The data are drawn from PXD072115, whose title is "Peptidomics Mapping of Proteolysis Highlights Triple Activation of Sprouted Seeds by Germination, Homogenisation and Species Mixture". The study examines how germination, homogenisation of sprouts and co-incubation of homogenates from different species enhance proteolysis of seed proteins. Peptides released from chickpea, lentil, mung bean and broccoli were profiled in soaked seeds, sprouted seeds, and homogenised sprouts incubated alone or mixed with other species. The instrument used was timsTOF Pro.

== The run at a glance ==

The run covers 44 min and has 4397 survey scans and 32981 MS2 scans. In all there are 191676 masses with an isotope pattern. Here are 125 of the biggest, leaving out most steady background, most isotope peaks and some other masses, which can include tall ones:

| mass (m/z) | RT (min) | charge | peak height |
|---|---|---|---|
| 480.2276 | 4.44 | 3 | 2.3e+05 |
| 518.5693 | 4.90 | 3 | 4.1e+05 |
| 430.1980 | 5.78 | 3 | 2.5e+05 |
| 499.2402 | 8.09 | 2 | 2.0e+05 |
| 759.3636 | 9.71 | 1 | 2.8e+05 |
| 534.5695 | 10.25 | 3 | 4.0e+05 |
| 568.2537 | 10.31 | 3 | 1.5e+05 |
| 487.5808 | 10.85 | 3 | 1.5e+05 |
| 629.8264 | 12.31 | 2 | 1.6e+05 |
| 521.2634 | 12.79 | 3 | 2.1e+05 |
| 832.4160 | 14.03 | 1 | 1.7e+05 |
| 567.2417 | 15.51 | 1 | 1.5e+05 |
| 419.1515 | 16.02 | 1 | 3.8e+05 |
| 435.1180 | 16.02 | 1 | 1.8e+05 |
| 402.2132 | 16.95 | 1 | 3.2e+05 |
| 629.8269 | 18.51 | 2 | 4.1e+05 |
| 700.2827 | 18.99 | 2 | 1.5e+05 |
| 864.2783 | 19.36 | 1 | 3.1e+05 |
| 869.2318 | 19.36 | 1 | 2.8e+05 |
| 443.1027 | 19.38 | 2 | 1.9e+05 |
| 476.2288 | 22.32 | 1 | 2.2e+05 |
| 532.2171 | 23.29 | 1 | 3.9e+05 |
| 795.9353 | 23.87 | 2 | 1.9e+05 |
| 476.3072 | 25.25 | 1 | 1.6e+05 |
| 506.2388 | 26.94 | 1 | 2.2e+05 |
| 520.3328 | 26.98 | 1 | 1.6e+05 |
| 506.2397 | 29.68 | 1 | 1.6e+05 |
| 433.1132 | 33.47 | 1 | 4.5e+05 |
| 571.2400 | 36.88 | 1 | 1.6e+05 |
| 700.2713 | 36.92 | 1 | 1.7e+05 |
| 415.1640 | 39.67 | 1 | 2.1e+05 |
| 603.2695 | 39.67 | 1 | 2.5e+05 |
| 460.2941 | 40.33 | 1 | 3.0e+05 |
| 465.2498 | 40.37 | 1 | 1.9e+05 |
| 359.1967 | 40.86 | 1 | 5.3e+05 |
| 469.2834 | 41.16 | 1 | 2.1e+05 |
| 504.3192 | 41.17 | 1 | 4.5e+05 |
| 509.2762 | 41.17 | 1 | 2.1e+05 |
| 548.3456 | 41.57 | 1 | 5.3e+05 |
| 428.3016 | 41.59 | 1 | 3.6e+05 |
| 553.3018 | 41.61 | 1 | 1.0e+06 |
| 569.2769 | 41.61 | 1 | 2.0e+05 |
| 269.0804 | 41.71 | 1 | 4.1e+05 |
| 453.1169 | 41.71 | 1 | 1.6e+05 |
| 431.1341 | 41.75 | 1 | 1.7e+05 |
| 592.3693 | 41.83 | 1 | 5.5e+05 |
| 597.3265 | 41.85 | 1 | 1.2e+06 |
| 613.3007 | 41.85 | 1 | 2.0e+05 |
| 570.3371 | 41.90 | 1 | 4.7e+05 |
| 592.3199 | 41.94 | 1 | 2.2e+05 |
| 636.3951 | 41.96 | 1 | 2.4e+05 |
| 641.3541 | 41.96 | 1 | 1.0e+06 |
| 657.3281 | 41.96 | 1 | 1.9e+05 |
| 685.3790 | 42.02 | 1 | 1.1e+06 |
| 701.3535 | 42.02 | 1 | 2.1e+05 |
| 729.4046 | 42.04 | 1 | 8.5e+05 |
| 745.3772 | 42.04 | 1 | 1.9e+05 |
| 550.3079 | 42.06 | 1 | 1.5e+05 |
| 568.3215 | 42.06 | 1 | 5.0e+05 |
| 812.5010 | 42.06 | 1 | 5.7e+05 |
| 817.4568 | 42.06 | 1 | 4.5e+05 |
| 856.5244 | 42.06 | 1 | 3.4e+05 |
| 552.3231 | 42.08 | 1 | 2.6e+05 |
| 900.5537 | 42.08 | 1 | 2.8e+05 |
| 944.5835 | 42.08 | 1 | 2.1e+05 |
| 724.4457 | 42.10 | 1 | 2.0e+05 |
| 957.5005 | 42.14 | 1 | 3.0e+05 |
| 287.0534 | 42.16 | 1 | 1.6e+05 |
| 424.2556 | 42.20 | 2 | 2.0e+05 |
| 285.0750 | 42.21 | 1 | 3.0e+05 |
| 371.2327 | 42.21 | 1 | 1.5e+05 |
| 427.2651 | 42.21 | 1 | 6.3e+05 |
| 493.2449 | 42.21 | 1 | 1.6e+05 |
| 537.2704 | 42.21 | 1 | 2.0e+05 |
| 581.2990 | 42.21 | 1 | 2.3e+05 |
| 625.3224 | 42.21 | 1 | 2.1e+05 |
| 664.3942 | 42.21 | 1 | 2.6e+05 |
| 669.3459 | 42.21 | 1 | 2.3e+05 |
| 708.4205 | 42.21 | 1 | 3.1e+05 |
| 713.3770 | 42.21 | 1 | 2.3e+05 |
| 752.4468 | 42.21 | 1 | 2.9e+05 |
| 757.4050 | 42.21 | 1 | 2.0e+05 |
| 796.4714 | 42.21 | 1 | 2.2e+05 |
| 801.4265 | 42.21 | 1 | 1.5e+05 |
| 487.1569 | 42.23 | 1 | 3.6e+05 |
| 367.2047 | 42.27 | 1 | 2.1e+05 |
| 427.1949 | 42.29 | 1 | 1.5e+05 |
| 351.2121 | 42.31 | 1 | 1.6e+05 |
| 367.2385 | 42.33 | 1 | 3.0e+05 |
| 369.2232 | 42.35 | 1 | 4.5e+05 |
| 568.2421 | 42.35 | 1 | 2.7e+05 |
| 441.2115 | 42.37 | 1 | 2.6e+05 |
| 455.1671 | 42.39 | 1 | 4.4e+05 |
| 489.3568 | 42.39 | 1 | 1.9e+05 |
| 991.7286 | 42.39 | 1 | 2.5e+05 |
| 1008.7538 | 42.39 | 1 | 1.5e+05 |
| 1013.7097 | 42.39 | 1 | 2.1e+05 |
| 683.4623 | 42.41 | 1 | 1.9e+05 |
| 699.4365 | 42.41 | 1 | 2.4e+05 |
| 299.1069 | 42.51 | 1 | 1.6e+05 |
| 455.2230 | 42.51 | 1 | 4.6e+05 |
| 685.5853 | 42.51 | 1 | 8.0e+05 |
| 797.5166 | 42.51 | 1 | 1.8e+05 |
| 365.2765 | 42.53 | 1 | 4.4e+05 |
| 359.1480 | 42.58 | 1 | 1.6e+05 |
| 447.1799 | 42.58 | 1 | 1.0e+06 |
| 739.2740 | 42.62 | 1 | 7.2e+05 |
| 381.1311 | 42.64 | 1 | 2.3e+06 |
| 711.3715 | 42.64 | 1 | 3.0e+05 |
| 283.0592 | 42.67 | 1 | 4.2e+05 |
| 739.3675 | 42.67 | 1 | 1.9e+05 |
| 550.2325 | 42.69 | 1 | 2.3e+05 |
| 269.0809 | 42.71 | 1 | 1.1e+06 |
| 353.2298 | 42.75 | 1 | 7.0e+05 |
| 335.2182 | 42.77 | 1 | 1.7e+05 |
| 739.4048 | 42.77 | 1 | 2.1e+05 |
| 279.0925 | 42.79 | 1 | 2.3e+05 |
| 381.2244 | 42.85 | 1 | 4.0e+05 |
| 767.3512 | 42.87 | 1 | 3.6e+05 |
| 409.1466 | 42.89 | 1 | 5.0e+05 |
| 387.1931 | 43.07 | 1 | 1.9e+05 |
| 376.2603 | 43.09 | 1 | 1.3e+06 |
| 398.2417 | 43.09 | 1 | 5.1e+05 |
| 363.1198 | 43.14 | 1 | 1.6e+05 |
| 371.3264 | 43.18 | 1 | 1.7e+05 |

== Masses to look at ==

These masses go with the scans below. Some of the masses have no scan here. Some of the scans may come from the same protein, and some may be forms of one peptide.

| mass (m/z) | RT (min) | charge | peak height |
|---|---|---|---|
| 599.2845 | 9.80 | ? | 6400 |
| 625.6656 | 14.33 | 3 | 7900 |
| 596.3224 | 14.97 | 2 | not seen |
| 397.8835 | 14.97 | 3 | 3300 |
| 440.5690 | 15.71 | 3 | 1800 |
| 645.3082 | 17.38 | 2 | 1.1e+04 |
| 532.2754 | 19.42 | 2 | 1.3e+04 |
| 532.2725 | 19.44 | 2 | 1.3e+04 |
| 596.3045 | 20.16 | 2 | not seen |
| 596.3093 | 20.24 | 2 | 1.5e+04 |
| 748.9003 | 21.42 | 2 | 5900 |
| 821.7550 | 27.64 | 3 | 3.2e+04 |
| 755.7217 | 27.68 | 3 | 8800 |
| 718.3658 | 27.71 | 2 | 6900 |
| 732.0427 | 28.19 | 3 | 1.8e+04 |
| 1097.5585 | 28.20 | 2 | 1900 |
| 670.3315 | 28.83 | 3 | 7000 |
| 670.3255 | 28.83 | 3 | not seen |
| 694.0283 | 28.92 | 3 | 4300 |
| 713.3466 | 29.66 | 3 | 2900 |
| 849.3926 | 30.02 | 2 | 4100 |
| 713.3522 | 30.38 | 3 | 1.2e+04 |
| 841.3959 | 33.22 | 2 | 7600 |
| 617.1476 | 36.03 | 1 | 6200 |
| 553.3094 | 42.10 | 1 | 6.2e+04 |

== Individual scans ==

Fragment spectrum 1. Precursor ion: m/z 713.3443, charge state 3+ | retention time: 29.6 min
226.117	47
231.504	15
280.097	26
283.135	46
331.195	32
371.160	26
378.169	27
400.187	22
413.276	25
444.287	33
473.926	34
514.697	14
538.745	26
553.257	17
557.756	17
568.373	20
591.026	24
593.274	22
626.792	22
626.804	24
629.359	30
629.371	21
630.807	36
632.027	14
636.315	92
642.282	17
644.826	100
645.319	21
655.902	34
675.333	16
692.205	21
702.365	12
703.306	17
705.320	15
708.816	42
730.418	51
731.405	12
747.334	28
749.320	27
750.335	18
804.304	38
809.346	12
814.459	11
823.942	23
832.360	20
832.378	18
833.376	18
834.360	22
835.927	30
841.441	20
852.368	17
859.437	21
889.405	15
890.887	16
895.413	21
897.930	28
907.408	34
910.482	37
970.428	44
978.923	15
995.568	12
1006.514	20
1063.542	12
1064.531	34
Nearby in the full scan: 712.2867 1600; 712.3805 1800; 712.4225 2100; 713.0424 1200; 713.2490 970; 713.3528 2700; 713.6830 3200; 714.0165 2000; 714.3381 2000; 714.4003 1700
What it could be:
  EQAKDMFPQGFETANLPSK - high, 99%
Protein: Peroxiredoxin (LOC101507526, A0A1S2YGY5)
Explained peaks: 644.826 is y12²⁺, 636.315 is y12-NH3²⁺, 730.418 is y7, 444.287 is y4, 331.195 is y3, 629.359 is y6, 859.437 is y8, 895.413 is b16-H2O²⁺, 1006.514 is y9, 832.360 is b7-H2O, 841.441 is y8-H2O, 832.378 is y15-H2O²⁺, 703.306 is b6, 557.756 is b10-H2O²⁺, 1063.542 is y10

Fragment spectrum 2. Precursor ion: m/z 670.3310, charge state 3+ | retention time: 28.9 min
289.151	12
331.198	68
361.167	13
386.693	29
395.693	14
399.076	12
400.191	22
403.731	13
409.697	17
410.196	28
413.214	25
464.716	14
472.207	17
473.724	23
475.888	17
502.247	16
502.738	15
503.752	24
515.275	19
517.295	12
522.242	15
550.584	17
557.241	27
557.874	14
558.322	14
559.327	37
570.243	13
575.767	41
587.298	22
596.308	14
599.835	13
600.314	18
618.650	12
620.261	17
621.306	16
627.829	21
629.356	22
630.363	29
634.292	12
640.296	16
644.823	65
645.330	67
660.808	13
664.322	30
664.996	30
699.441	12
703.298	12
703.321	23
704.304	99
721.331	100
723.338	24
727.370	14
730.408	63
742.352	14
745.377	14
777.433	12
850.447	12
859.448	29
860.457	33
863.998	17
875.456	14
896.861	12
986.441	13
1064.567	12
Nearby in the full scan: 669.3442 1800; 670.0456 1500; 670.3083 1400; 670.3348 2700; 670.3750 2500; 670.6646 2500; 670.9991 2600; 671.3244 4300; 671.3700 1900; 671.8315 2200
Relative to scan 1, the neutral mass is about 129.04 Da lighter. Recurring here: scan 1's y3, y6, y7, y8 and y12²⁺.
What it could be:
  QAKDMFPQGFETANLPSK - high, 99%
Protein: Peroxiredoxin (LOC101507526, A0A1S2YGY5)
Explained peaks: 721.331 is b6, 704.304 is b6-NH3, 331.198 is y3, 645.330 is y12²⁺ iso1, 644.823 is y12²⁺, 730.408 is y7, 575.767 is b10²⁺, 664.322 is precursor-H2O³⁺, 859.448 is y8, 557.241 is b5-NH3, 473.724 is b8²⁺, 703.321 is b6-H2O, 629.356 is y6, 587.298 is y11-H2O²⁺, 409.697 is b7²⁺, 640.296 is b11²⁺, 502.247 is b9²⁺, 464.716 is b8-H2O²⁺, 558.322 is y5, 596.308 is y11²⁺, 361.167 is b6²⁺, 986.441 is b9-NH3

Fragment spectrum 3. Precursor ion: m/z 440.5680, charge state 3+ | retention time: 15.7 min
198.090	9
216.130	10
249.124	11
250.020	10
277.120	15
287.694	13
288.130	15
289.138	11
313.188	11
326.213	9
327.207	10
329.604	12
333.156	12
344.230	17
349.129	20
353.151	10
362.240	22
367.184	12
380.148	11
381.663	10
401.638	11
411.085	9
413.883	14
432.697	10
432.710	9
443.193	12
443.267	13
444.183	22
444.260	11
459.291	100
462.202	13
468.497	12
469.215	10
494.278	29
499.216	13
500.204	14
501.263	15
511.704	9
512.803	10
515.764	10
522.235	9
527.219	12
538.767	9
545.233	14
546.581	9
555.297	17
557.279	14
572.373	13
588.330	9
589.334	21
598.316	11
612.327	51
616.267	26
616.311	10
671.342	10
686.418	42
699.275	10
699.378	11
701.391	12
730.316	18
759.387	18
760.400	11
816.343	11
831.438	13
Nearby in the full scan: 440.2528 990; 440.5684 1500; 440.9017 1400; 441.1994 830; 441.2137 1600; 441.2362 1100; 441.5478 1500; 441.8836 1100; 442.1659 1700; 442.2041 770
What it could be:
  QGFETANLPSKK - high, 99%
Protein: Peroxiredoxin (LOC101507526, A0A1S2YGY5)
Explained peaks: 459.291 is y4, 686.418 is y6, 494.278 is y9²⁺, 616.267 is b6-H2O, 362.240 is y3, 444.183 is b4-H2O, 730.316 is b7-H2O, 344.230 is y3-H2O, 545.233 is b5-H2O, 572.373 is y5, 462.202 is b4, 333.156 is b3, 313.188 is int PSK

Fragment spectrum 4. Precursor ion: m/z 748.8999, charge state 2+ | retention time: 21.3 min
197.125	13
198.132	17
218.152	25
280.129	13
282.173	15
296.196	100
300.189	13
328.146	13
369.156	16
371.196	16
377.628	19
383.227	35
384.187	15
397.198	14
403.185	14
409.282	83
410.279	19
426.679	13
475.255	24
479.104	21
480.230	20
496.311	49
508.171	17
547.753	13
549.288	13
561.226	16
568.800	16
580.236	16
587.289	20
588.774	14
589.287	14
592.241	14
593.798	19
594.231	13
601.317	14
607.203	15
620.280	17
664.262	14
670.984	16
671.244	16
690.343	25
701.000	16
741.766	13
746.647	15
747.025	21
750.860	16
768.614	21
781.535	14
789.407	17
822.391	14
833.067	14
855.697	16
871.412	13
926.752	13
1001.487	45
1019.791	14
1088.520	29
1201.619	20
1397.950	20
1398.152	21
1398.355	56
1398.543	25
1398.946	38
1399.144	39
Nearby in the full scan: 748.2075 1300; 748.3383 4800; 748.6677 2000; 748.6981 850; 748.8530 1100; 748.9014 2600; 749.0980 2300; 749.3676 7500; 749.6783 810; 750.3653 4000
What it could be:
  PVVISPDVTNEQAK - high, 99%
Protein: Peroxiredoxin (LOC101507526, A0A1S2YGY5)
Explained peaks: 296.196 is b3, 409.282 is b4, 496.311 is b5, 1001.487 is y9, 1088.520 is y10, 690.343 is y6, 218.152 is y2, 475.255 is y4, 1201.619 is y11, 789.407 is y7, 601.317 is y11²⁺, 589.287 is y5, 300.189 is int VIS, 197.125 is b2

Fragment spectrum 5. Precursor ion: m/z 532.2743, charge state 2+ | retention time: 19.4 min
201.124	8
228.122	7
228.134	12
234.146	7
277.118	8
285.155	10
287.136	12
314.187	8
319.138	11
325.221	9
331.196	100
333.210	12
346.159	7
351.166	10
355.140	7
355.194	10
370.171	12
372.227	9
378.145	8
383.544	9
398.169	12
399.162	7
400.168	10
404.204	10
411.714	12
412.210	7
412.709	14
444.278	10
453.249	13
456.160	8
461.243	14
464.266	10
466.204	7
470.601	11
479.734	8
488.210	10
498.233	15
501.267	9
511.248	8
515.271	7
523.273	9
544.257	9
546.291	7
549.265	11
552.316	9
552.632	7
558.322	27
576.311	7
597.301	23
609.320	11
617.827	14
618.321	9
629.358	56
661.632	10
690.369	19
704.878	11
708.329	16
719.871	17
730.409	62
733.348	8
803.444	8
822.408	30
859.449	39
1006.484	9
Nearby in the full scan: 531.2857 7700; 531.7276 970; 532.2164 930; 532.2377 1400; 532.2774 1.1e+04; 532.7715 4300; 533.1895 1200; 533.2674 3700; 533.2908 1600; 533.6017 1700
Against scan 2, this peptide measures about 945.44 Da lighter. The peaks in common include scan 2's y3, y5, y6, y7 and y8.
What it could be:
  GFETANLPSK - high, 99%
Protein: Peroxiredoxin (LOC101507526, A0A1S2YGY5)
Explained peaks: 331.196 is y3, 730.409 is y7, 629.358 is y6, 859.449 is y8, 558.322 is y5, 287.136 is int TAN, 488.210 is b5-H2O, 444.278 is y4, 733.348 is b7, 234.146 is y2

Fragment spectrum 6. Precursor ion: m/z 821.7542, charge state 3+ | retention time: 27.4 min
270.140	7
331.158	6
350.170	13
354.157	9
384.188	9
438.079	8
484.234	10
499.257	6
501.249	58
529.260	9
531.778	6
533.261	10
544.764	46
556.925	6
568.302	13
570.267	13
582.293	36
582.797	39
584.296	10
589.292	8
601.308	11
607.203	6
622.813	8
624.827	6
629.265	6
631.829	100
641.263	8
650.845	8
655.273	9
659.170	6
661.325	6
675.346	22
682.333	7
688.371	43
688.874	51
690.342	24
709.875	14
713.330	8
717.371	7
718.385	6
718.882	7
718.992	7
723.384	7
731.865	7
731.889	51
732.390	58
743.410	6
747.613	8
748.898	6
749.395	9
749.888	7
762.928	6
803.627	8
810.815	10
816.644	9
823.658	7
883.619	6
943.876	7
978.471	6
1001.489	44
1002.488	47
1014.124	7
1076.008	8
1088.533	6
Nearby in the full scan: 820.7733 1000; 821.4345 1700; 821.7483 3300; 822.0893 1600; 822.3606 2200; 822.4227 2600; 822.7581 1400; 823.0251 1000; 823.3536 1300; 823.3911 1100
Against scan 4, the neutral mass is about 966.46 Da heavier. Shared peaks include that scan's y5, y6, y9, y10 and y11²⁺.
What it could be:
  TPANWKPGDPVVISPDVTNEQAK - fairly high, 90%
Protein: Peroxiredoxin (LOC101507526, A0A1S2YGY5)
Explained peaks: 631.829 is b12²⁺, 732.390 is b14²⁺ iso1, 501.249 is y9²⁺, 731.889 is b14²⁺, 688.874 is b13²⁺ iso1, 1002.488 is y9 iso1, 544.764 is y10²⁺, 1001.489 is y9, 688.371 is b13²⁺, 582.797 is b11²⁺ iso1, 582.293 is b11²⁺, 690.342 is y6, 570.267 is b5, 601.308 is y11²⁺, 484.234 is b9²⁺, 384.188 is b4, 749.395 is y14²⁺ iso1, 589.292 is y5, 650.845 is y12²⁺, 723.384 is b14-NH3²⁺, 1088.533 is y10, 748.898 is y14²⁺

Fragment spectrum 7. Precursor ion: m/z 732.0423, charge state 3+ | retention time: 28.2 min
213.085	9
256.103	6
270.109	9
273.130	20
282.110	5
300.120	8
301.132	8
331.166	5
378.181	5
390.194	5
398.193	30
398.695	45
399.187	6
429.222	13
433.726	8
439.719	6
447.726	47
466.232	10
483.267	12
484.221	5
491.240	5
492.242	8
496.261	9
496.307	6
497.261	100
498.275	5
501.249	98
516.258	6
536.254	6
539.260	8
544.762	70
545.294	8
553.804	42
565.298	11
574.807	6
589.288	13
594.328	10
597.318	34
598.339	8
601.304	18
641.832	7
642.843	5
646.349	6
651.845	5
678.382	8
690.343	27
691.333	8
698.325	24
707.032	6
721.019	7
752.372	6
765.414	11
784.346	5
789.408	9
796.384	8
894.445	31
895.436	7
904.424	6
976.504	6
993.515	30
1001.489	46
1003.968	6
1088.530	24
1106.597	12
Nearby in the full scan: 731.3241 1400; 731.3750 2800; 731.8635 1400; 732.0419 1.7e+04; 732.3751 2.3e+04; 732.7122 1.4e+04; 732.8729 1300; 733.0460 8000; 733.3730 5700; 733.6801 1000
Compared with scan 6, this peptide measures about 269.14 Da lighter. The peaks in common include scan 6's y5, y6, y9, y9²⁺, y10, y10²⁺ and y11²⁺. Moved by the same mass, divided by the ion's charge: scan 6's b5 to 301.132 (b2 here), b11²⁺ to 447.726 (b8²⁺ here), b12²⁺ to 497.261 (b9²⁺ here), b13²⁺ to 553.804 (b10²⁺ here), b14²⁺ to 597.318 (b11²⁺ here).
What it could be:
  NWKPGDPVVISPDVTNEQAK - high, 99%
Protein: Peroxiredoxin (LOC101507526, A0A1S2YGY5)
Explained peaks: 497.261 is b9²⁺, 501.249 is y9²⁺, 544.762 is y10²⁺, 447.726 is b8²⁺, 1001.489 is y9, 553.804 is b10²⁺, 597.318 is b11²⁺, 894.445 is b8, 398.193 is b7²⁺, 993.515 is b9, 690.343 is y6, 1088.530 is y10, 698.325 is b6, 273.130 is a2, 601.304 is y11²⁺, 429.222 is b3, 589.288 is y5, 1106.597 is b10, 565.298 is int PGDPVV, 466.232 is int PGDPV, 789.408 is y7, 213.085 is int DP, 270.109 is int PGD, 492.242 is y9-H2O²⁺, 301.132 is b2, 545.294 is b10-NH3²⁺, 300.120 is int SPD, 641.832 is y12-H2O²⁺, 536.254 is y10-NH3²⁺, 399.187 is int SPDV, 904.424 is y8, 282.110 is int SPD-H2O

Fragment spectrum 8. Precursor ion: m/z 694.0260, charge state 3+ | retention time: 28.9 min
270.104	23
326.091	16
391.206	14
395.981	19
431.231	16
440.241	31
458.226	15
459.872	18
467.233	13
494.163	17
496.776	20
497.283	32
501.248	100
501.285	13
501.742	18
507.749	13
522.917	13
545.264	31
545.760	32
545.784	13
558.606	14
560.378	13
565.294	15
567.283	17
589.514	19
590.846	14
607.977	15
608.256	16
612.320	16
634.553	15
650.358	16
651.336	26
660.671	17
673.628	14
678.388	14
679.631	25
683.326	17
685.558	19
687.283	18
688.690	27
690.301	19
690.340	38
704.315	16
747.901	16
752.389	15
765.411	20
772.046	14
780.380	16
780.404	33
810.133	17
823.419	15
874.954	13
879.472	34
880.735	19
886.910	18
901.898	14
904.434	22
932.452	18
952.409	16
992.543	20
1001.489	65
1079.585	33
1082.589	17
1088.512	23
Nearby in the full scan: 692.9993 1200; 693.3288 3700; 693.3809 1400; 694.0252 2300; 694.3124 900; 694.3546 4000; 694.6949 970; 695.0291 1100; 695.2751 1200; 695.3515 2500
Against scan 7, this peptide measures about 114.05 Da lighter. The peaks in common include scan 7's y6, y8, y9, y9²⁺ and y10. Moved by the same mass, divided by the ion's charge: scan 7's b8 to 780.404 (b7 here), b9 to 879.472 (b8 here), b9²⁺ to 440.241 (b8²⁺ here), b10 to 992.543 (b9 here), b10²⁺ to 496.776 (b9²⁺ here).
What it could be:
  WKPGDPVVISPDVTNEQAK - fairly high, 90%
Protein: Peroxiredoxin (LOC101507526, A0A1S2YGY5)
Explained peaks: 501.248 is y9²⁺, 1001.489 is y9, 690.340 is y6, 879.472 is b8, 780.404 is b7, 1079.585 is b10, 440.241 is b8²⁺, 1088.512 is y10, 904.434 is y8, 496.776 is b9²⁺, 992.543 is b9, 431.231 is b8-H2O²⁺, 565.294 is int PGDPVV, 458.226 is y4-NH3

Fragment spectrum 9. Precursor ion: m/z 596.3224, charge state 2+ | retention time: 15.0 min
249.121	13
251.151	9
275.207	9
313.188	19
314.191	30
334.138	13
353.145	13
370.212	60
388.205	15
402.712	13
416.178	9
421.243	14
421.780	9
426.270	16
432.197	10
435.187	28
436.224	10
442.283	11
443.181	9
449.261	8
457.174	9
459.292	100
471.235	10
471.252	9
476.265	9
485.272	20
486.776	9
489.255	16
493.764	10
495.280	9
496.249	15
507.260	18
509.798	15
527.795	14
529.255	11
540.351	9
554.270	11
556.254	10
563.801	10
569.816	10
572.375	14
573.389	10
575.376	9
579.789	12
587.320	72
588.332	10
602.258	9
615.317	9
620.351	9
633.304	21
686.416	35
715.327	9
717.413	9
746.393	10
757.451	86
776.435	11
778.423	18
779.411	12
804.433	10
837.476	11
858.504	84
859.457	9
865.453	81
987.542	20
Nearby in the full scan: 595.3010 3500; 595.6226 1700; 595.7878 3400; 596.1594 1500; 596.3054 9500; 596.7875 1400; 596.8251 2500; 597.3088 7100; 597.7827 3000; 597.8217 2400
Against scan 3, this peptide measures about 128.05 Da lighter. Recurring here: scan 3's y4, y5 and y6.
What it could be:
  GFETANLPSKK - high, 99%
Protein: Peroxiredoxin (LOC101507526, A0A1S2YGY5)
Explained peaks: 459.292 is y4, 757.451 is y7, 858.504 is y8, 587.320 is precursor-H2O²⁺, 686.416 is y6, 435.187 is b4, 987.542 is y9, 485.272 is y9-H2O²⁺, 313.188 is int PSK, 426.270 is int LPSK, 421.243 is y8-NH3²⁺, 572.375 is y5, 334.138 is b3, 416.178 is int ETAN, 275.207 is y2, 602.258 is b6-H2O

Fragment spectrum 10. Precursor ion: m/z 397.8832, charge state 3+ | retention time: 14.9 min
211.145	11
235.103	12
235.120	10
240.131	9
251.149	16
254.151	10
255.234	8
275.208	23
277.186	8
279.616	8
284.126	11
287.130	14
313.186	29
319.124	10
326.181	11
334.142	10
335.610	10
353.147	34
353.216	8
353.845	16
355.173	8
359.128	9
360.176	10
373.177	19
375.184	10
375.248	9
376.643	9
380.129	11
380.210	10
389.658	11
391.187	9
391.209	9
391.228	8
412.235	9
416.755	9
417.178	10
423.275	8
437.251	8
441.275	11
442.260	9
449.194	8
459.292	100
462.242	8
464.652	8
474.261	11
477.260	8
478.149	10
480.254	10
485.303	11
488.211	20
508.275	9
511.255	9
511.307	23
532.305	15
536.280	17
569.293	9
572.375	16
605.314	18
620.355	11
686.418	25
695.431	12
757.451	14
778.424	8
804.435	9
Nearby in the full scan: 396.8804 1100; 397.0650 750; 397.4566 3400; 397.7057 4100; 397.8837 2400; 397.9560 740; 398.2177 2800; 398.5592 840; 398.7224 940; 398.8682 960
The same neutral mass as scan 9, at another charge and at about the same time. Shared peaks include that scan's b3, y2, y4, y5, y6 and y7.
What it could be:
  GFETANLPSKK - high, 99%
Protein: Peroxiredoxin (LOC101507526, A0A1S2YGY5)
Explained peaks: 459.292 is y4, 313.186 is int PSK, 686.418 is y6, 275.208 is y2, 488.211 is b5-H2O, 572.375 is y5, 757.451 is y7, 441.275 is y4-H2O, 417.178 is b4-H2O, 334.142 is b3, 442.260 is y4-NH3

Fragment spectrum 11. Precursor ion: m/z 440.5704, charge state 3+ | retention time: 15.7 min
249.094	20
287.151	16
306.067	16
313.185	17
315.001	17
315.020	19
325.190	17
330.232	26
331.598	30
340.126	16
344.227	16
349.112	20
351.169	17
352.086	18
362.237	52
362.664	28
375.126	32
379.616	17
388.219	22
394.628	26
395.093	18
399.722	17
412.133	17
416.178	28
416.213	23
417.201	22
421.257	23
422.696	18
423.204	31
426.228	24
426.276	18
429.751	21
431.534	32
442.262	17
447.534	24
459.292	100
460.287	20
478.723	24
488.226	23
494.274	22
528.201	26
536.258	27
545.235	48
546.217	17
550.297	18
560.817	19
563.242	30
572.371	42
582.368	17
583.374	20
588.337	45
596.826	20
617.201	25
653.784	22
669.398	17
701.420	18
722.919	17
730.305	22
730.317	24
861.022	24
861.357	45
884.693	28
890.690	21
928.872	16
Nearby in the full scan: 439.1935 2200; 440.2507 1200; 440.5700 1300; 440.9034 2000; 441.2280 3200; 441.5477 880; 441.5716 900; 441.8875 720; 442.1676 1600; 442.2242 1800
The same precursor as scan 3 and at about the same time. Recurring here: scan 3's y3, y4, y5 and y9²⁺.
What it could be:
  QGFETANLPSKK - high, 99%
Protein: Peroxiredoxin (LOC101507526, A0A1S2YGY5)
Explained peaks: 459.292 is y4, 362.237 is y3, 545.235 is b5-H2O, 572.371 is y5, 563.242 is b5, 416.178 is int ETAN, 730.317 is b7-H2O, 494.274 is y9²⁺, 429.751 is y8²⁺, 442.262 is y4-NH3, 546.217 is b5-NH3, 313.185 is int PSK, 344.227 is y3-H2O

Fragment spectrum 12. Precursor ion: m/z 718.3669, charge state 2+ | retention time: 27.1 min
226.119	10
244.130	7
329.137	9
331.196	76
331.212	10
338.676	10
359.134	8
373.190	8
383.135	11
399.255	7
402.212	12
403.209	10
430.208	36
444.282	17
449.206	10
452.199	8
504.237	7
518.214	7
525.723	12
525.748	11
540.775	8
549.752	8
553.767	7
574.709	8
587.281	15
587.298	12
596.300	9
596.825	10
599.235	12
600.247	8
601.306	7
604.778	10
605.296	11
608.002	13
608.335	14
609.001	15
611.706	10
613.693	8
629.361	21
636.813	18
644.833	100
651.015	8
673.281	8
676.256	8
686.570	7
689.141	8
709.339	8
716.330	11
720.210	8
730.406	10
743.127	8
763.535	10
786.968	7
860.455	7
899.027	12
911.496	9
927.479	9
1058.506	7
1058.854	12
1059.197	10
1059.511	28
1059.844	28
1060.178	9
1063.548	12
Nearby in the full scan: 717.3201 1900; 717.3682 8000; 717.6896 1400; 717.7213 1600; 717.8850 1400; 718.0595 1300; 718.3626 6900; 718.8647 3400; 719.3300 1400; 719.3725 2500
Against scan 5, this peptide measures about 372.19 Da heavier. Shared peaks include scan 5's y3, y4, y6 and y7.
What it could be:
  FPQGFETANLPSK - high, 99%
Protein: Peroxiredoxin (LOC101507526, A0A1S2YGY5)
Explained peaks: 644.833 is y12²⁺, 331.196 is y3, 430.208 is b4, 629.361 is y6, 444.282 is y4, 1063.548 is y10, 587.298 is y11-H2O²⁺, 402.212 is a4, 730.406 is y7, 449.206 is int FETA, 596.300 is y11²⁺, 373.190 is b3

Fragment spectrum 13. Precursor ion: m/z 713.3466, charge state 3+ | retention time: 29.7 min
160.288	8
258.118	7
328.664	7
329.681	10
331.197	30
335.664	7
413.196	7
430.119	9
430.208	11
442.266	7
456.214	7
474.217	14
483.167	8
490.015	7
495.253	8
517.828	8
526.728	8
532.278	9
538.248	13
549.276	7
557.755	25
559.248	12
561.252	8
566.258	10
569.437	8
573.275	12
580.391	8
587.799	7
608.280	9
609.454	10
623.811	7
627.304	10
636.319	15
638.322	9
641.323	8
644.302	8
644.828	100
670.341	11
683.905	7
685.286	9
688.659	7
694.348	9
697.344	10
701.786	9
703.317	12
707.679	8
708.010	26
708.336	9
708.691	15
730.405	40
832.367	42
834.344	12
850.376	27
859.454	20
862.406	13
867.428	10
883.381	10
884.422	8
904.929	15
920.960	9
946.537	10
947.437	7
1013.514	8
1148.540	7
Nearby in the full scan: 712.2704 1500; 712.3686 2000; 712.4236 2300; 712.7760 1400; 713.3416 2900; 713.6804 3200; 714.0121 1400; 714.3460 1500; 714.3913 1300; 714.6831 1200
The same precursor as scan 1 and at about the same time. The peaks in common include that scan's b6, y3, y7, y8 and y12²⁺.
What it could be:
  EQAKDMFPQGFETANLPSK - fairly high, 90%
Protein: Peroxiredoxin (LOC101507526, A0A1S2YGY5)
Explained peaks: 644.828 is y12²⁺, 832.367 is b7-H2O, 730.405 is y7, 331.197 is y3, 850.376 is b7, 557.755 is b10-H2O²⁺, 859.454 is y8, 636.319 is y12-NH3²⁺, 474.217 is b8²⁺, 538.248 is b9²⁺, 559.248 is int PQGFE, 703.317 is b6, 430.208 is int FPQG, 685.286 is b6-H2O, 532.278 is y10²⁺, 707.679 is precursor-NH3³⁺, 495.253 is y9-NH3²⁺, 947.437 is b8, 587.799 is y11-NH3²⁺

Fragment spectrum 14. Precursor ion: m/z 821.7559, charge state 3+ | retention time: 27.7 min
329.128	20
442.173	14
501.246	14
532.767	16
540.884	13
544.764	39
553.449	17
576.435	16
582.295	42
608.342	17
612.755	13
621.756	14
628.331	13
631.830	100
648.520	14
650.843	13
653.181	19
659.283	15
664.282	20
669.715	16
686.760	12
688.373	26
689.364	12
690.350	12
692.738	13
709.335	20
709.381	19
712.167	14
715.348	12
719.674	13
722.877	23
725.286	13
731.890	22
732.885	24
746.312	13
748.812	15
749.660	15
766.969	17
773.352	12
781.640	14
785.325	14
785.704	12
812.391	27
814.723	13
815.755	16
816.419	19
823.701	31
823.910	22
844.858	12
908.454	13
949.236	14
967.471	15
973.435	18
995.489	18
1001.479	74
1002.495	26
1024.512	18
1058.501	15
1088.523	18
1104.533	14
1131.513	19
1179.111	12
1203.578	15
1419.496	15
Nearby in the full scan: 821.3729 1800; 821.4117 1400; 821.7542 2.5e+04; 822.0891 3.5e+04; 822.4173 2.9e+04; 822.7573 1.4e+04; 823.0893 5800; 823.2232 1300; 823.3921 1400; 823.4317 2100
The same precursor as scan 6 and at about the same time. Shared peaks include that scan's b13²⁺, b14²⁺, y6, y9, y9²⁺, y10, y10²⁺ and y12²⁺.
What it could be:
  TPANWKPGDPVVISPDVTNEQAK - fairly high, 90%
Protein: Peroxiredoxin (LOC101507526, A0A1S2YGY5)
Explained peaks: 631.830 is b12²⁺, 1001.479 is y9, 582.295 is b11²⁺, 544.764 is y10²⁺, 688.373 is b13²⁺, 722.877 is b14-H2O²⁺, 731.890 is b14²⁺, 1088.523 is y10, 532.767 is b10²⁺, 815.755 is precursor-H2O³⁺, 967.471 is b9, 501.246 is y9²⁺, 650.843 is y12²⁺, 690.350 is y6

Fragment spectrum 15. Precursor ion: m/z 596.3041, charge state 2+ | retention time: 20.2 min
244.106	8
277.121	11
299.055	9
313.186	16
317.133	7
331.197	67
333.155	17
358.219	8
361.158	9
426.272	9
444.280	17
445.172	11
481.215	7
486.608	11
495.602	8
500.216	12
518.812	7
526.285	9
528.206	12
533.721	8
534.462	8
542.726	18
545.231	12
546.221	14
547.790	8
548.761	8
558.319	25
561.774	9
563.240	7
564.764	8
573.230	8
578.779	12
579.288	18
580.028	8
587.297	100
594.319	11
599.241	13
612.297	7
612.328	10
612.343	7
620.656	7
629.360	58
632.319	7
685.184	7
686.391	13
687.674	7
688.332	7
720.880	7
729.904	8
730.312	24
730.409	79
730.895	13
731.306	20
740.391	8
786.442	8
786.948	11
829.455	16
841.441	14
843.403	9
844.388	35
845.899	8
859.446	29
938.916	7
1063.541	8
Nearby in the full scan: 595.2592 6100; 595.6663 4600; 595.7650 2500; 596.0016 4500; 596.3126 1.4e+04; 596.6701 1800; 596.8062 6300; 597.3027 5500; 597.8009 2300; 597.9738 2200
Compared with scan 5, this peptide measures about 128.06 Da heavier. Shared peaks include scan 5's y3, y4, y5, y6, y7 and y8.
What it could be:
  QGFETANLPSK - high, 99%
Protein: Peroxiredoxin (LOC101507526, A0A1S2YGY5)
Explained peaks: 587.297 is precursor-H2O²⁺, 730.409 is y7, 331.197 is y3, 629.360 is y6, 844.388 is b8-NH3, 859.446 is y8, 558.319 is y5, 730.312 is b7-H2O, 731.306 is b7-NH3, 333.155 is b3, 444.280 is y4, 313.186 is y3-H2O, 546.221 is b5-NH3, 841.441 is y8-H2O, 545.231 is b5-H2O, 445.172 is b4-NH3, 612.328 is y6-NH3, 426.272 is y4-H2O, 843.403 is b8-H2O, 1063.541 is y10, 563.240 is b5

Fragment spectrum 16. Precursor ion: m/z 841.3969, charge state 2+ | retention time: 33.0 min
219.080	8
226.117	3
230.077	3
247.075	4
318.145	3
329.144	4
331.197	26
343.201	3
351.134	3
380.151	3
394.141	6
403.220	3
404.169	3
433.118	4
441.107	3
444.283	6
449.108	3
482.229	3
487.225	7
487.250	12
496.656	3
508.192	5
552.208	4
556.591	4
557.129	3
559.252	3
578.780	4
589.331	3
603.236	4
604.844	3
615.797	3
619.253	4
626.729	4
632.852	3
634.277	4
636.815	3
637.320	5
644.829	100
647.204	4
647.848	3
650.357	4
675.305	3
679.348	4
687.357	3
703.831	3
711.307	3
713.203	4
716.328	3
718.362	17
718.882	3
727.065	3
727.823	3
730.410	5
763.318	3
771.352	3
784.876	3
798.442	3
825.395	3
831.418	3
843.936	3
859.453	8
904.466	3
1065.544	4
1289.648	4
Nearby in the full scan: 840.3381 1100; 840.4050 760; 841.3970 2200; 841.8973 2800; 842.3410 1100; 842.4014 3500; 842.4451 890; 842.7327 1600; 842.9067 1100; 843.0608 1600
Against scan 12, this peptide measures about 246.06 Da heavier. Shared peaks include scan 12's y3, y4, y7 and y12²⁺. Shifted by that mass: scan 12's b3 to 619.253 (b5 here).
What it could be:
  DMFPQGFETANLPSK - high, 99%
Protein: Peroxiredoxin (LOC101507526, A0A1S2YGY5)
Explained peaks: 644.829 is y12²⁺, 331.197 is y3, 718.362 is y13²⁺, 859.453 is y8, 219.080 is a2, 394.141 is b3, 444.283 is y4, 730.410 is y7, 247.075 is b2, 619.253 is b5, 226.117 is int PQ, 559.252 is int PQGFE

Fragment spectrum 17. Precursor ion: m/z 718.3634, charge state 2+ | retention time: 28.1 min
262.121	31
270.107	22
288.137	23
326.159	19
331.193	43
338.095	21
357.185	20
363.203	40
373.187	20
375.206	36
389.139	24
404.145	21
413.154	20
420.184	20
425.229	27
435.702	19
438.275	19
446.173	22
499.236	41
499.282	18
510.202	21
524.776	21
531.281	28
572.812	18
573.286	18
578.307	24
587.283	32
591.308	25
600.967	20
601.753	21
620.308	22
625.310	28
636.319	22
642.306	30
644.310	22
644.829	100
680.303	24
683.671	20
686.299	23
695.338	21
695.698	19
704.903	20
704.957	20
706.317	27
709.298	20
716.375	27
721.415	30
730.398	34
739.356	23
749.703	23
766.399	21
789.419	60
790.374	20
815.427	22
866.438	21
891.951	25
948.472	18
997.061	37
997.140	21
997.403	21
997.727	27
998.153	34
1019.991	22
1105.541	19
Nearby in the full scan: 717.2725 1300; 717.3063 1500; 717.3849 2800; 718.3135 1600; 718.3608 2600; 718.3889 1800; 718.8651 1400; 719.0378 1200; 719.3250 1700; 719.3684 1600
What it could be: not identified

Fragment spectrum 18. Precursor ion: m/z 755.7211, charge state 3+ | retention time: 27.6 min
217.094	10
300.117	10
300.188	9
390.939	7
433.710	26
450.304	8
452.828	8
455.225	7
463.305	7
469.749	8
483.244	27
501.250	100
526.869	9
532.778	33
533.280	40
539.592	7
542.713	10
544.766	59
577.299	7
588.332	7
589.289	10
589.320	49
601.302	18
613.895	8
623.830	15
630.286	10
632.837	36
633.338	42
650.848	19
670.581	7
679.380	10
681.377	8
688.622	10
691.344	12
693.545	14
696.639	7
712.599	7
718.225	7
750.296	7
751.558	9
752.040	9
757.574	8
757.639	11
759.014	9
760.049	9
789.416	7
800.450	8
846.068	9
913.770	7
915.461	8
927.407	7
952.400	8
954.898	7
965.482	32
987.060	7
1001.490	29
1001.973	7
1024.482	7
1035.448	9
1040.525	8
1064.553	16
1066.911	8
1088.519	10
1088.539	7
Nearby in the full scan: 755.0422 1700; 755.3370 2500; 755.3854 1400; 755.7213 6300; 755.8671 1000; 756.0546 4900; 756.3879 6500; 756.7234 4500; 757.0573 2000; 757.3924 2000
Relative to scan 7, the neutral mass is about 71.04 Da heavier. The peaks in common include scan 7's y5, y7, y9, y9²⁺, y10, y10²⁺ and y11²⁺. Shifted by that mass, divided by the ion's charge: that scan's b7²⁺ to 433.710 (b8²⁺ here), b8 to 965.482 (b9 here), b8²⁺ to 483.244 (b9²⁺ here), b9 to 1064.553 (b10 here), b9²⁺ to 532.778 (b10²⁺ here).
What it could be:
  ANWKPGDPVVISPDVTNEQAK - fairly high, 90%
Protein: Peroxiredoxin (LOC101507526, A0A1S2YGY5)
Explained peaks: 501.250 is y9²⁺, 544.766 is y10²⁺, 589.320 is b11²⁺, 633.338 is b12²⁺ iso1, 533.280 is b10²⁺ iso1, 632.837 is b12²⁺, 532.778 is b10²⁺, 965.482 is b9, 1001.490 is y9, 483.244 is b9²⁺, 433.710 is b8²⁺, 650.848 is y12²⁺, 601.302 is y11²⁺, 1064.553 is b10, 623.830 is b12-H2O²⁺, 300.117 is int SPD, 589.289 is y5, 1088.519 is y10, 300.188 is int VIS, 681.377 is b13²⁺, 1040.525 is y19²⁺, 1088.539 is y20-H2O²⁺, 789.416 is y7

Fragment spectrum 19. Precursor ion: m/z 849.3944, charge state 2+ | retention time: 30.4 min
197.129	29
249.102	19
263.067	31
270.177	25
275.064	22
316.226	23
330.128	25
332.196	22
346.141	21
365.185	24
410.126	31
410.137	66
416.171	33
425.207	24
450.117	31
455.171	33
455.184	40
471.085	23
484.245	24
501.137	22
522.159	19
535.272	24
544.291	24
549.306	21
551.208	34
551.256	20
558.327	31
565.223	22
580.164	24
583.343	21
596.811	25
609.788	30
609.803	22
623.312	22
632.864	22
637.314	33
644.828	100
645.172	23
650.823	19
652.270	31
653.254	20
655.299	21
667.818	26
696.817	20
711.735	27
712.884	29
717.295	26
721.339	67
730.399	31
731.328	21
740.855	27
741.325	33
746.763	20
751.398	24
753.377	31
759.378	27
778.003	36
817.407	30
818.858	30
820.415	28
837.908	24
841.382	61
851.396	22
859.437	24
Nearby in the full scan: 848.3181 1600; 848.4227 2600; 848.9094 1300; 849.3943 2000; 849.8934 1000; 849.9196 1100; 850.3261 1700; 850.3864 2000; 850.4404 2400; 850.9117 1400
What it could be:
  DM(+15.99)FPQGFETANLPSK - very low, 30%
Protein: Peroxiredoxin (LOC101507526, A0A1S2YGY5), if the peptide is right
Explained peaks: 644.828 is y12²⁺, 410.137 is b3, 730.399 is y7, 558.327 is y5, 263.067 is b2, 859.437 is y8

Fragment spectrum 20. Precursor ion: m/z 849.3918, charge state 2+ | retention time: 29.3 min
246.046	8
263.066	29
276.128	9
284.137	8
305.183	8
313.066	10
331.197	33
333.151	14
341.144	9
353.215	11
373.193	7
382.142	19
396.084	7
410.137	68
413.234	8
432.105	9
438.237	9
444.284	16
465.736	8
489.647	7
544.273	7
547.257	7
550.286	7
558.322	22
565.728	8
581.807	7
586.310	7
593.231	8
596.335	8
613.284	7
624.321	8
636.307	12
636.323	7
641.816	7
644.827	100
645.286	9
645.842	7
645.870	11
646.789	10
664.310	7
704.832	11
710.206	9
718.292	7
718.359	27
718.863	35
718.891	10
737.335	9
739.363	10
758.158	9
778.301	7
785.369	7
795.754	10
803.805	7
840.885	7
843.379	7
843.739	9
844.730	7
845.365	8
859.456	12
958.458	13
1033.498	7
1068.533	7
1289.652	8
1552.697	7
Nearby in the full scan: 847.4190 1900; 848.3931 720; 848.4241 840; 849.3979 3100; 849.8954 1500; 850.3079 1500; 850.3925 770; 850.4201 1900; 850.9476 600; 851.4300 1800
Compared with scan 16, the neutral mass is about 15.99 Da heavier. Recurring here: that scan's y3, y4, y8, y12²⁺ and y13²⁺. Moved by the same mass: that scan's b2 to 263.066, b3 to 410.137.
What it could be:
  DM(+15.99)FPQGFETANLPSK - fairly high, 90%
Protein: Peroxiredoxin (LOC101507526, A0A1S2YGY5)
Explained peaks: 644.827 is y12²⁺, 410.137 is b3, 718.863 is y13²⁺ iso1, 331.197 is y3, 263.066 is b2, 718.359 is y13²⁺, 558.322 is y5, 382.142 is a3, 444.284 is y4, 859.456 is y8, 840.885 is precursor-NH3²⁺, 636.323 is y12-NH3²⁺

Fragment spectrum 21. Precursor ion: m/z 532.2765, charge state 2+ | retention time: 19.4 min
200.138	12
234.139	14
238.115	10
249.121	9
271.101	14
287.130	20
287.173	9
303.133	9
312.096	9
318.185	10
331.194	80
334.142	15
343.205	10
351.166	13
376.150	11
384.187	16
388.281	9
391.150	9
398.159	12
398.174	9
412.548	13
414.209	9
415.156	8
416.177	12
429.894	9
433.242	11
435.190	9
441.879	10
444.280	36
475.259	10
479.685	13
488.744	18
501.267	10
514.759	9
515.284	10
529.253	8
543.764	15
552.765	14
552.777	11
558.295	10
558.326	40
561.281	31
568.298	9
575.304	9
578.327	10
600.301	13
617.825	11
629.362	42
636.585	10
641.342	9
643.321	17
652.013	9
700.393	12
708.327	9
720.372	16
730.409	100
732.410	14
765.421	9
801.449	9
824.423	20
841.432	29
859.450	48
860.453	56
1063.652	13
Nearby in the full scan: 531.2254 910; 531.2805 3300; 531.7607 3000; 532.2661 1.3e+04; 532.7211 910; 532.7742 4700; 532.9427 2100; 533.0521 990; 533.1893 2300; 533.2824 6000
Same precursor as scan 5 and at about the same time. The peaks in common include that scan's y3, y4, y5, y6, y7 and y8.
What it could be:
  GFETANLPSK - high, 99%
Protein: Peroxiredoxin (LOC101507526, A0A1S2YGY5)
Explained peaks: 730.409 is y7, 331.194 is y3, 859.450 is y8, 629.362 is y6, 558.326 is y5, 444.280 is y4, 841.432 is y8-H2O, 334.142 is b3, 416.177 is int ETAN, 435.190 is b4

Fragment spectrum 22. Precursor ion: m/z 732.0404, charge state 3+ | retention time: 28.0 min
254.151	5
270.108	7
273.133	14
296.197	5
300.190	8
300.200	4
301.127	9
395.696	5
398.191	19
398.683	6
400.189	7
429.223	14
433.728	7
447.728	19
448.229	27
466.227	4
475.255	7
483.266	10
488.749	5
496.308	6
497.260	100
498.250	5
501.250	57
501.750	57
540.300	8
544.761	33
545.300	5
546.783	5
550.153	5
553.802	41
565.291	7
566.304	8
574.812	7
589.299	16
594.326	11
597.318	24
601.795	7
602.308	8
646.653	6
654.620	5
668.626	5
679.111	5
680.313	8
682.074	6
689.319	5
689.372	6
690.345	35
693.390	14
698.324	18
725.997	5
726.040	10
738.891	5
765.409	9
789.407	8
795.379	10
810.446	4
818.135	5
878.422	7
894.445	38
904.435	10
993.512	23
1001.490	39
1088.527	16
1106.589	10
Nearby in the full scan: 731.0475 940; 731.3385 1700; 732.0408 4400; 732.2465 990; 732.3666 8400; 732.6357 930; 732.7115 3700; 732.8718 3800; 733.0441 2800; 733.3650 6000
The same precursor as scan 7 and at about the same time. The peaks in common include scan 7's y5, y6, y7, y8, y9, y9²⁺, y10 and y10²⁺.
What it could be:
  NWKPGDPVVISPDVTNEQAK - high, 99%
Protein: Peroxiredoxin (LOC101507526, A0A1S2YGY5)
Explained peaks: 497.260 is b9²⁺, 501.750 is y9²⁺ iso1, 501.250 is y9²⁺, 553.802 is b10²⁺, 1001.490 is y9, 894.445 is b8, 690.345 is y6, 544.761 is y10²⁺, 597.318 is b11²⁺, 993.512 is b9, 398.191 is b7²⁺, 447.728 is b8²⁺, 698.324 is b6, 589.299 is y5, 1088.527 is y10, 429.223 is b3, 273.133 is a2, 795.379 is b7, 726.040 is precursor-H2O³⁺, 1106.589 is b10, 904.435 is y8, 301.127 is b2, 789.407 is y7, 680.313 is b6-H2O, 300.190 is int VIS, 270.108 is int PGD, 475.255 is y4, 565.291 is b5-H2O, 496.308 is int PVVIS, 296.197 is int PVV, 488.749 is b9-NH3²⁺, 466.227 is int PGDPV

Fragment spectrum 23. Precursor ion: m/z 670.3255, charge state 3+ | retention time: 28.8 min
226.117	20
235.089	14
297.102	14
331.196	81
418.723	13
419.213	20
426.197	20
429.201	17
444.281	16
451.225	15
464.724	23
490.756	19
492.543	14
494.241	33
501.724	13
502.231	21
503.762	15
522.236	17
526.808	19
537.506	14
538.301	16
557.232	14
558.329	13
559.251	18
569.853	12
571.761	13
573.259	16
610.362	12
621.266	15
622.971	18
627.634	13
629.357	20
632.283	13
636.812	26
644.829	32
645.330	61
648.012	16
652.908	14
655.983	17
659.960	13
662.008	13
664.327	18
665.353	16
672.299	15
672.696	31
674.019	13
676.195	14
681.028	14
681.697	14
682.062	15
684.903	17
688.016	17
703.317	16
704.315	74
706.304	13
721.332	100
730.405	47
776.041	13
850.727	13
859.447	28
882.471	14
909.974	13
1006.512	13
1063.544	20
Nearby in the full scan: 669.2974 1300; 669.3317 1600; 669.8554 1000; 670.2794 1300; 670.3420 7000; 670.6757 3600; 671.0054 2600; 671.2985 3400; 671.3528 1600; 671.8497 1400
Same precursor as scan 2 and at about the same time. The peaks in common include scan 2's b6, y3, y5, y6, y7, y8 and y12²⁺.
What it could be:
  QAKDMFPQGFETANLPSK - fairly high, 90%
Protein: Peroxiredoxin (LOC101507526, A0A1S2YGY5)
Explained peaks: 721.332 is b6, 331.196 is y3, 704.315 is b6-NH3, 730.405 is y7, 644.829 is y12²⁺, 859.447 is y8, 464.724 is b8-H2O²⁺, 502.231 is b9²⁺, 1063.544 is y10, 226.117 is int PQ, 426.197 is b4-NH3, 629.357 is y6, 559.251 is int PQGFE, 664.327 is precursor-H2O³⁺, 522.236 is int KDMF, 703.317 is b6-H2O, 444.281 is y4, 503.762 is y9²⁺, 557.232 is b5-NH3, 558.329 is y5, 1006.512 is y9

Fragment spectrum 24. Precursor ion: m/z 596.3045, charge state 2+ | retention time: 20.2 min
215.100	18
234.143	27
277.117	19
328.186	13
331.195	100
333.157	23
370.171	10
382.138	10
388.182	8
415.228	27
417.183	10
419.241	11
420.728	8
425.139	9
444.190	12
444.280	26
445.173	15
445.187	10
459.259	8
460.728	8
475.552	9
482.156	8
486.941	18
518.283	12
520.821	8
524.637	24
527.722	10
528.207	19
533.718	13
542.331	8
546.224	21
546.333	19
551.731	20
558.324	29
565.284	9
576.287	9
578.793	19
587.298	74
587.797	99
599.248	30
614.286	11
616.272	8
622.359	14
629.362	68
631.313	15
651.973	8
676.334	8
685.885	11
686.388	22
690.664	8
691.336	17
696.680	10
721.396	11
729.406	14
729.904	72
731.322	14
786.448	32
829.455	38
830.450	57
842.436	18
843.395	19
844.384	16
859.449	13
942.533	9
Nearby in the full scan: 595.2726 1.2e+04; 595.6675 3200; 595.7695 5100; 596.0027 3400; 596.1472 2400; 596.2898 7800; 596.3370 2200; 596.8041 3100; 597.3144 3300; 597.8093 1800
Same precursor as scan 15 and at about the same time. Recurring here: that scan's b3, y3, y4, y5, y6 and y8.
What it could be:
  QGFETANLPSK - high, 99%
Protein: Peroxiredoxin (LOC101507526, A0A1S2YGY5)
Explained peaks: 331.195 is y3, 587.797 is precursor-NH3²⁺, 587.298 is precursor-H2O²⁺, 629.362 is y6, 558.324 is y5, 234.143 is y2, 444.280 is y4, 333.157 is b3, 546.224 is b5-NH3, 843.395 is b8-H2O, 277.117 is int FE, 842.436 is y8-NH3, 844.384 is b8-NH3, 445.173 is b4-NH3, 859.449 is y8, 444.190 is b4-H2O, 616.272 is b6-H2O

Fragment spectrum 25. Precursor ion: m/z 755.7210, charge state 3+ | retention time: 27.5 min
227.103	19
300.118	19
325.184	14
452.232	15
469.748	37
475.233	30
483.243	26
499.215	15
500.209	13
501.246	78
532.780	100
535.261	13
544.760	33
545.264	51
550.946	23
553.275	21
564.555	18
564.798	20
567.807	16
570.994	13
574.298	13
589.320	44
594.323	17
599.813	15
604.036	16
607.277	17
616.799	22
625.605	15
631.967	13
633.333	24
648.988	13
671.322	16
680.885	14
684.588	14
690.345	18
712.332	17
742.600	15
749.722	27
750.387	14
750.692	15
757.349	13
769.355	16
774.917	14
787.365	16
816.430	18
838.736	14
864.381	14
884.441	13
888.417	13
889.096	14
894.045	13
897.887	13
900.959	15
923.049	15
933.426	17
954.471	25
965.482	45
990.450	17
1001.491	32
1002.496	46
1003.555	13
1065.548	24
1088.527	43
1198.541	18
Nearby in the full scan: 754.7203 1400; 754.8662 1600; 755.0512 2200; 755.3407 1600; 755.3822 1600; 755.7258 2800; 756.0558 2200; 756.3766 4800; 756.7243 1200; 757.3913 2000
Same precursor as scan 18 and at about the same time. The peaks in common include that scan's b9, b9²⁺, b10²⁺, b11²⁺, y9, y9²⁺, y10 and y10²⁺.
What it could be:
  ANWKPGDPVVISPDVTNEQAK - fairly high, 90%
Protein: Peroxiredoxin (LOC101507526, A0A1S2YGY5)
Explained peaks: 532.780 is b10²⁺, 501.246 is y9²⁺, 965.482 is b9, 589.320 is b11²⁺, 1088.527 is y10, 544.760 is y10²⁺, 1001.491 is y9, 749.722 is precursor-H2O³⁺, 483.243 is b9²⁺, 300.118 is int SPD, 690.345 is y6, 769.355 is b7

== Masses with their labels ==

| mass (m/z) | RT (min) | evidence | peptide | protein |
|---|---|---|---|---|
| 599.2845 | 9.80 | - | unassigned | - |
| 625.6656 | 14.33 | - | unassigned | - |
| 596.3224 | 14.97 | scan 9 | GFETANLPSKK | Peroxiredoxin (A0A1S2YGY5) |
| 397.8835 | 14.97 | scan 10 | GFETANLPSKK | Peroxiredoxin (A0A1S2YGY5) |
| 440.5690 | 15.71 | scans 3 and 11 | QGFETANLPSKK | Peroxiredoxin (A0A1S2YGY5) |
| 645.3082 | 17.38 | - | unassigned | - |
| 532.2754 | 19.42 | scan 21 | GFETANLPSK | Peroxiredoxin (A0A1S2YGY5) |
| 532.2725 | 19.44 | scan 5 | GFETANLPSK | Peroxiredoxin (A0A1S2YGY5) |
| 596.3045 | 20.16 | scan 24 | QGFETANLPSK | Peroxiredoxin (A0A1S2YGY5) |
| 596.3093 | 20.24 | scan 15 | QGFETANLPSK | Peroxiredoxin (A0A1S2YGY5) |
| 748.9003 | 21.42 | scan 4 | PVVISPDVTNEQAK | Peroxiredoxin (A0A1S2YGY5) |
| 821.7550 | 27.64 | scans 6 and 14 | TPANWKPGDPVVISPDVTNEQAK | Peroxiredoxin (A0A1S2YGY5) |
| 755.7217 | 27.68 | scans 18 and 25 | ANWKPGDPVVISPDVTNEQAK | Peroxiredoxin (A0A1S2YGY5) |
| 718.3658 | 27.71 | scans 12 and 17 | FPQGFETANLPSK | Peroxiredoxin (A0A1S2YGY5) |
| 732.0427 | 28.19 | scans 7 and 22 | NWKPGDPVVISPDVTNEQAK | Peroxiredoxin (A0A1S2YGY5) |
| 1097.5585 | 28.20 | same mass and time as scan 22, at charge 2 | NWKPGDPVVISPDVTNEQAK | Peroxiredoxin (A0A1S2YGY5) |
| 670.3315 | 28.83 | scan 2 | QAKDMFPQGFETANLPSK | Peroxiredoxin (A0A1S2YGY5) |
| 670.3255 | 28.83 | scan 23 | QAKDMFPQGFETANLPSK | Peroxiredoxin (A0A1S2YGY5) |
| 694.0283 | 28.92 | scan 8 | WKPGDPVVISPDVTNEQAK | Peroxiredoxin (A0A1S2YGY5) |
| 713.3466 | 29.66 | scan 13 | EQAKDMFPQGFETANLPSK | Peroxiredoxin (A0A1S2YGY5) |
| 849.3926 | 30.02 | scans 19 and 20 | DM(+15.99)FPQGFETANLPSK | Peroxiredoxin (A0A1S2YGY5) |
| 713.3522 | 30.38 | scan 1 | EQAKDMFPQGFETANLPSK | Peroxiredoxin (A0A1S2YGY5) |
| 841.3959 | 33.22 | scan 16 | DMFPQGFETANLPSK | Peroxiredoxin (A0A1S2YGY5) |
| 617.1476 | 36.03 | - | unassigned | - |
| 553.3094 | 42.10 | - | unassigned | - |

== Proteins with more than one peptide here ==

- Scans 1, 2, 3, 4, 5, 6, 7, 8, 9, 10, 11, 12, 13, 14, 15, 16, 18, 20, 21, 22, 23, 24 and 25: 13 peptides of Peroxiredoxin (LOC101507526, A0A1S2YGY5). These scans cover residues 172-210 of its 218 residues. Scan 19 may belong here too.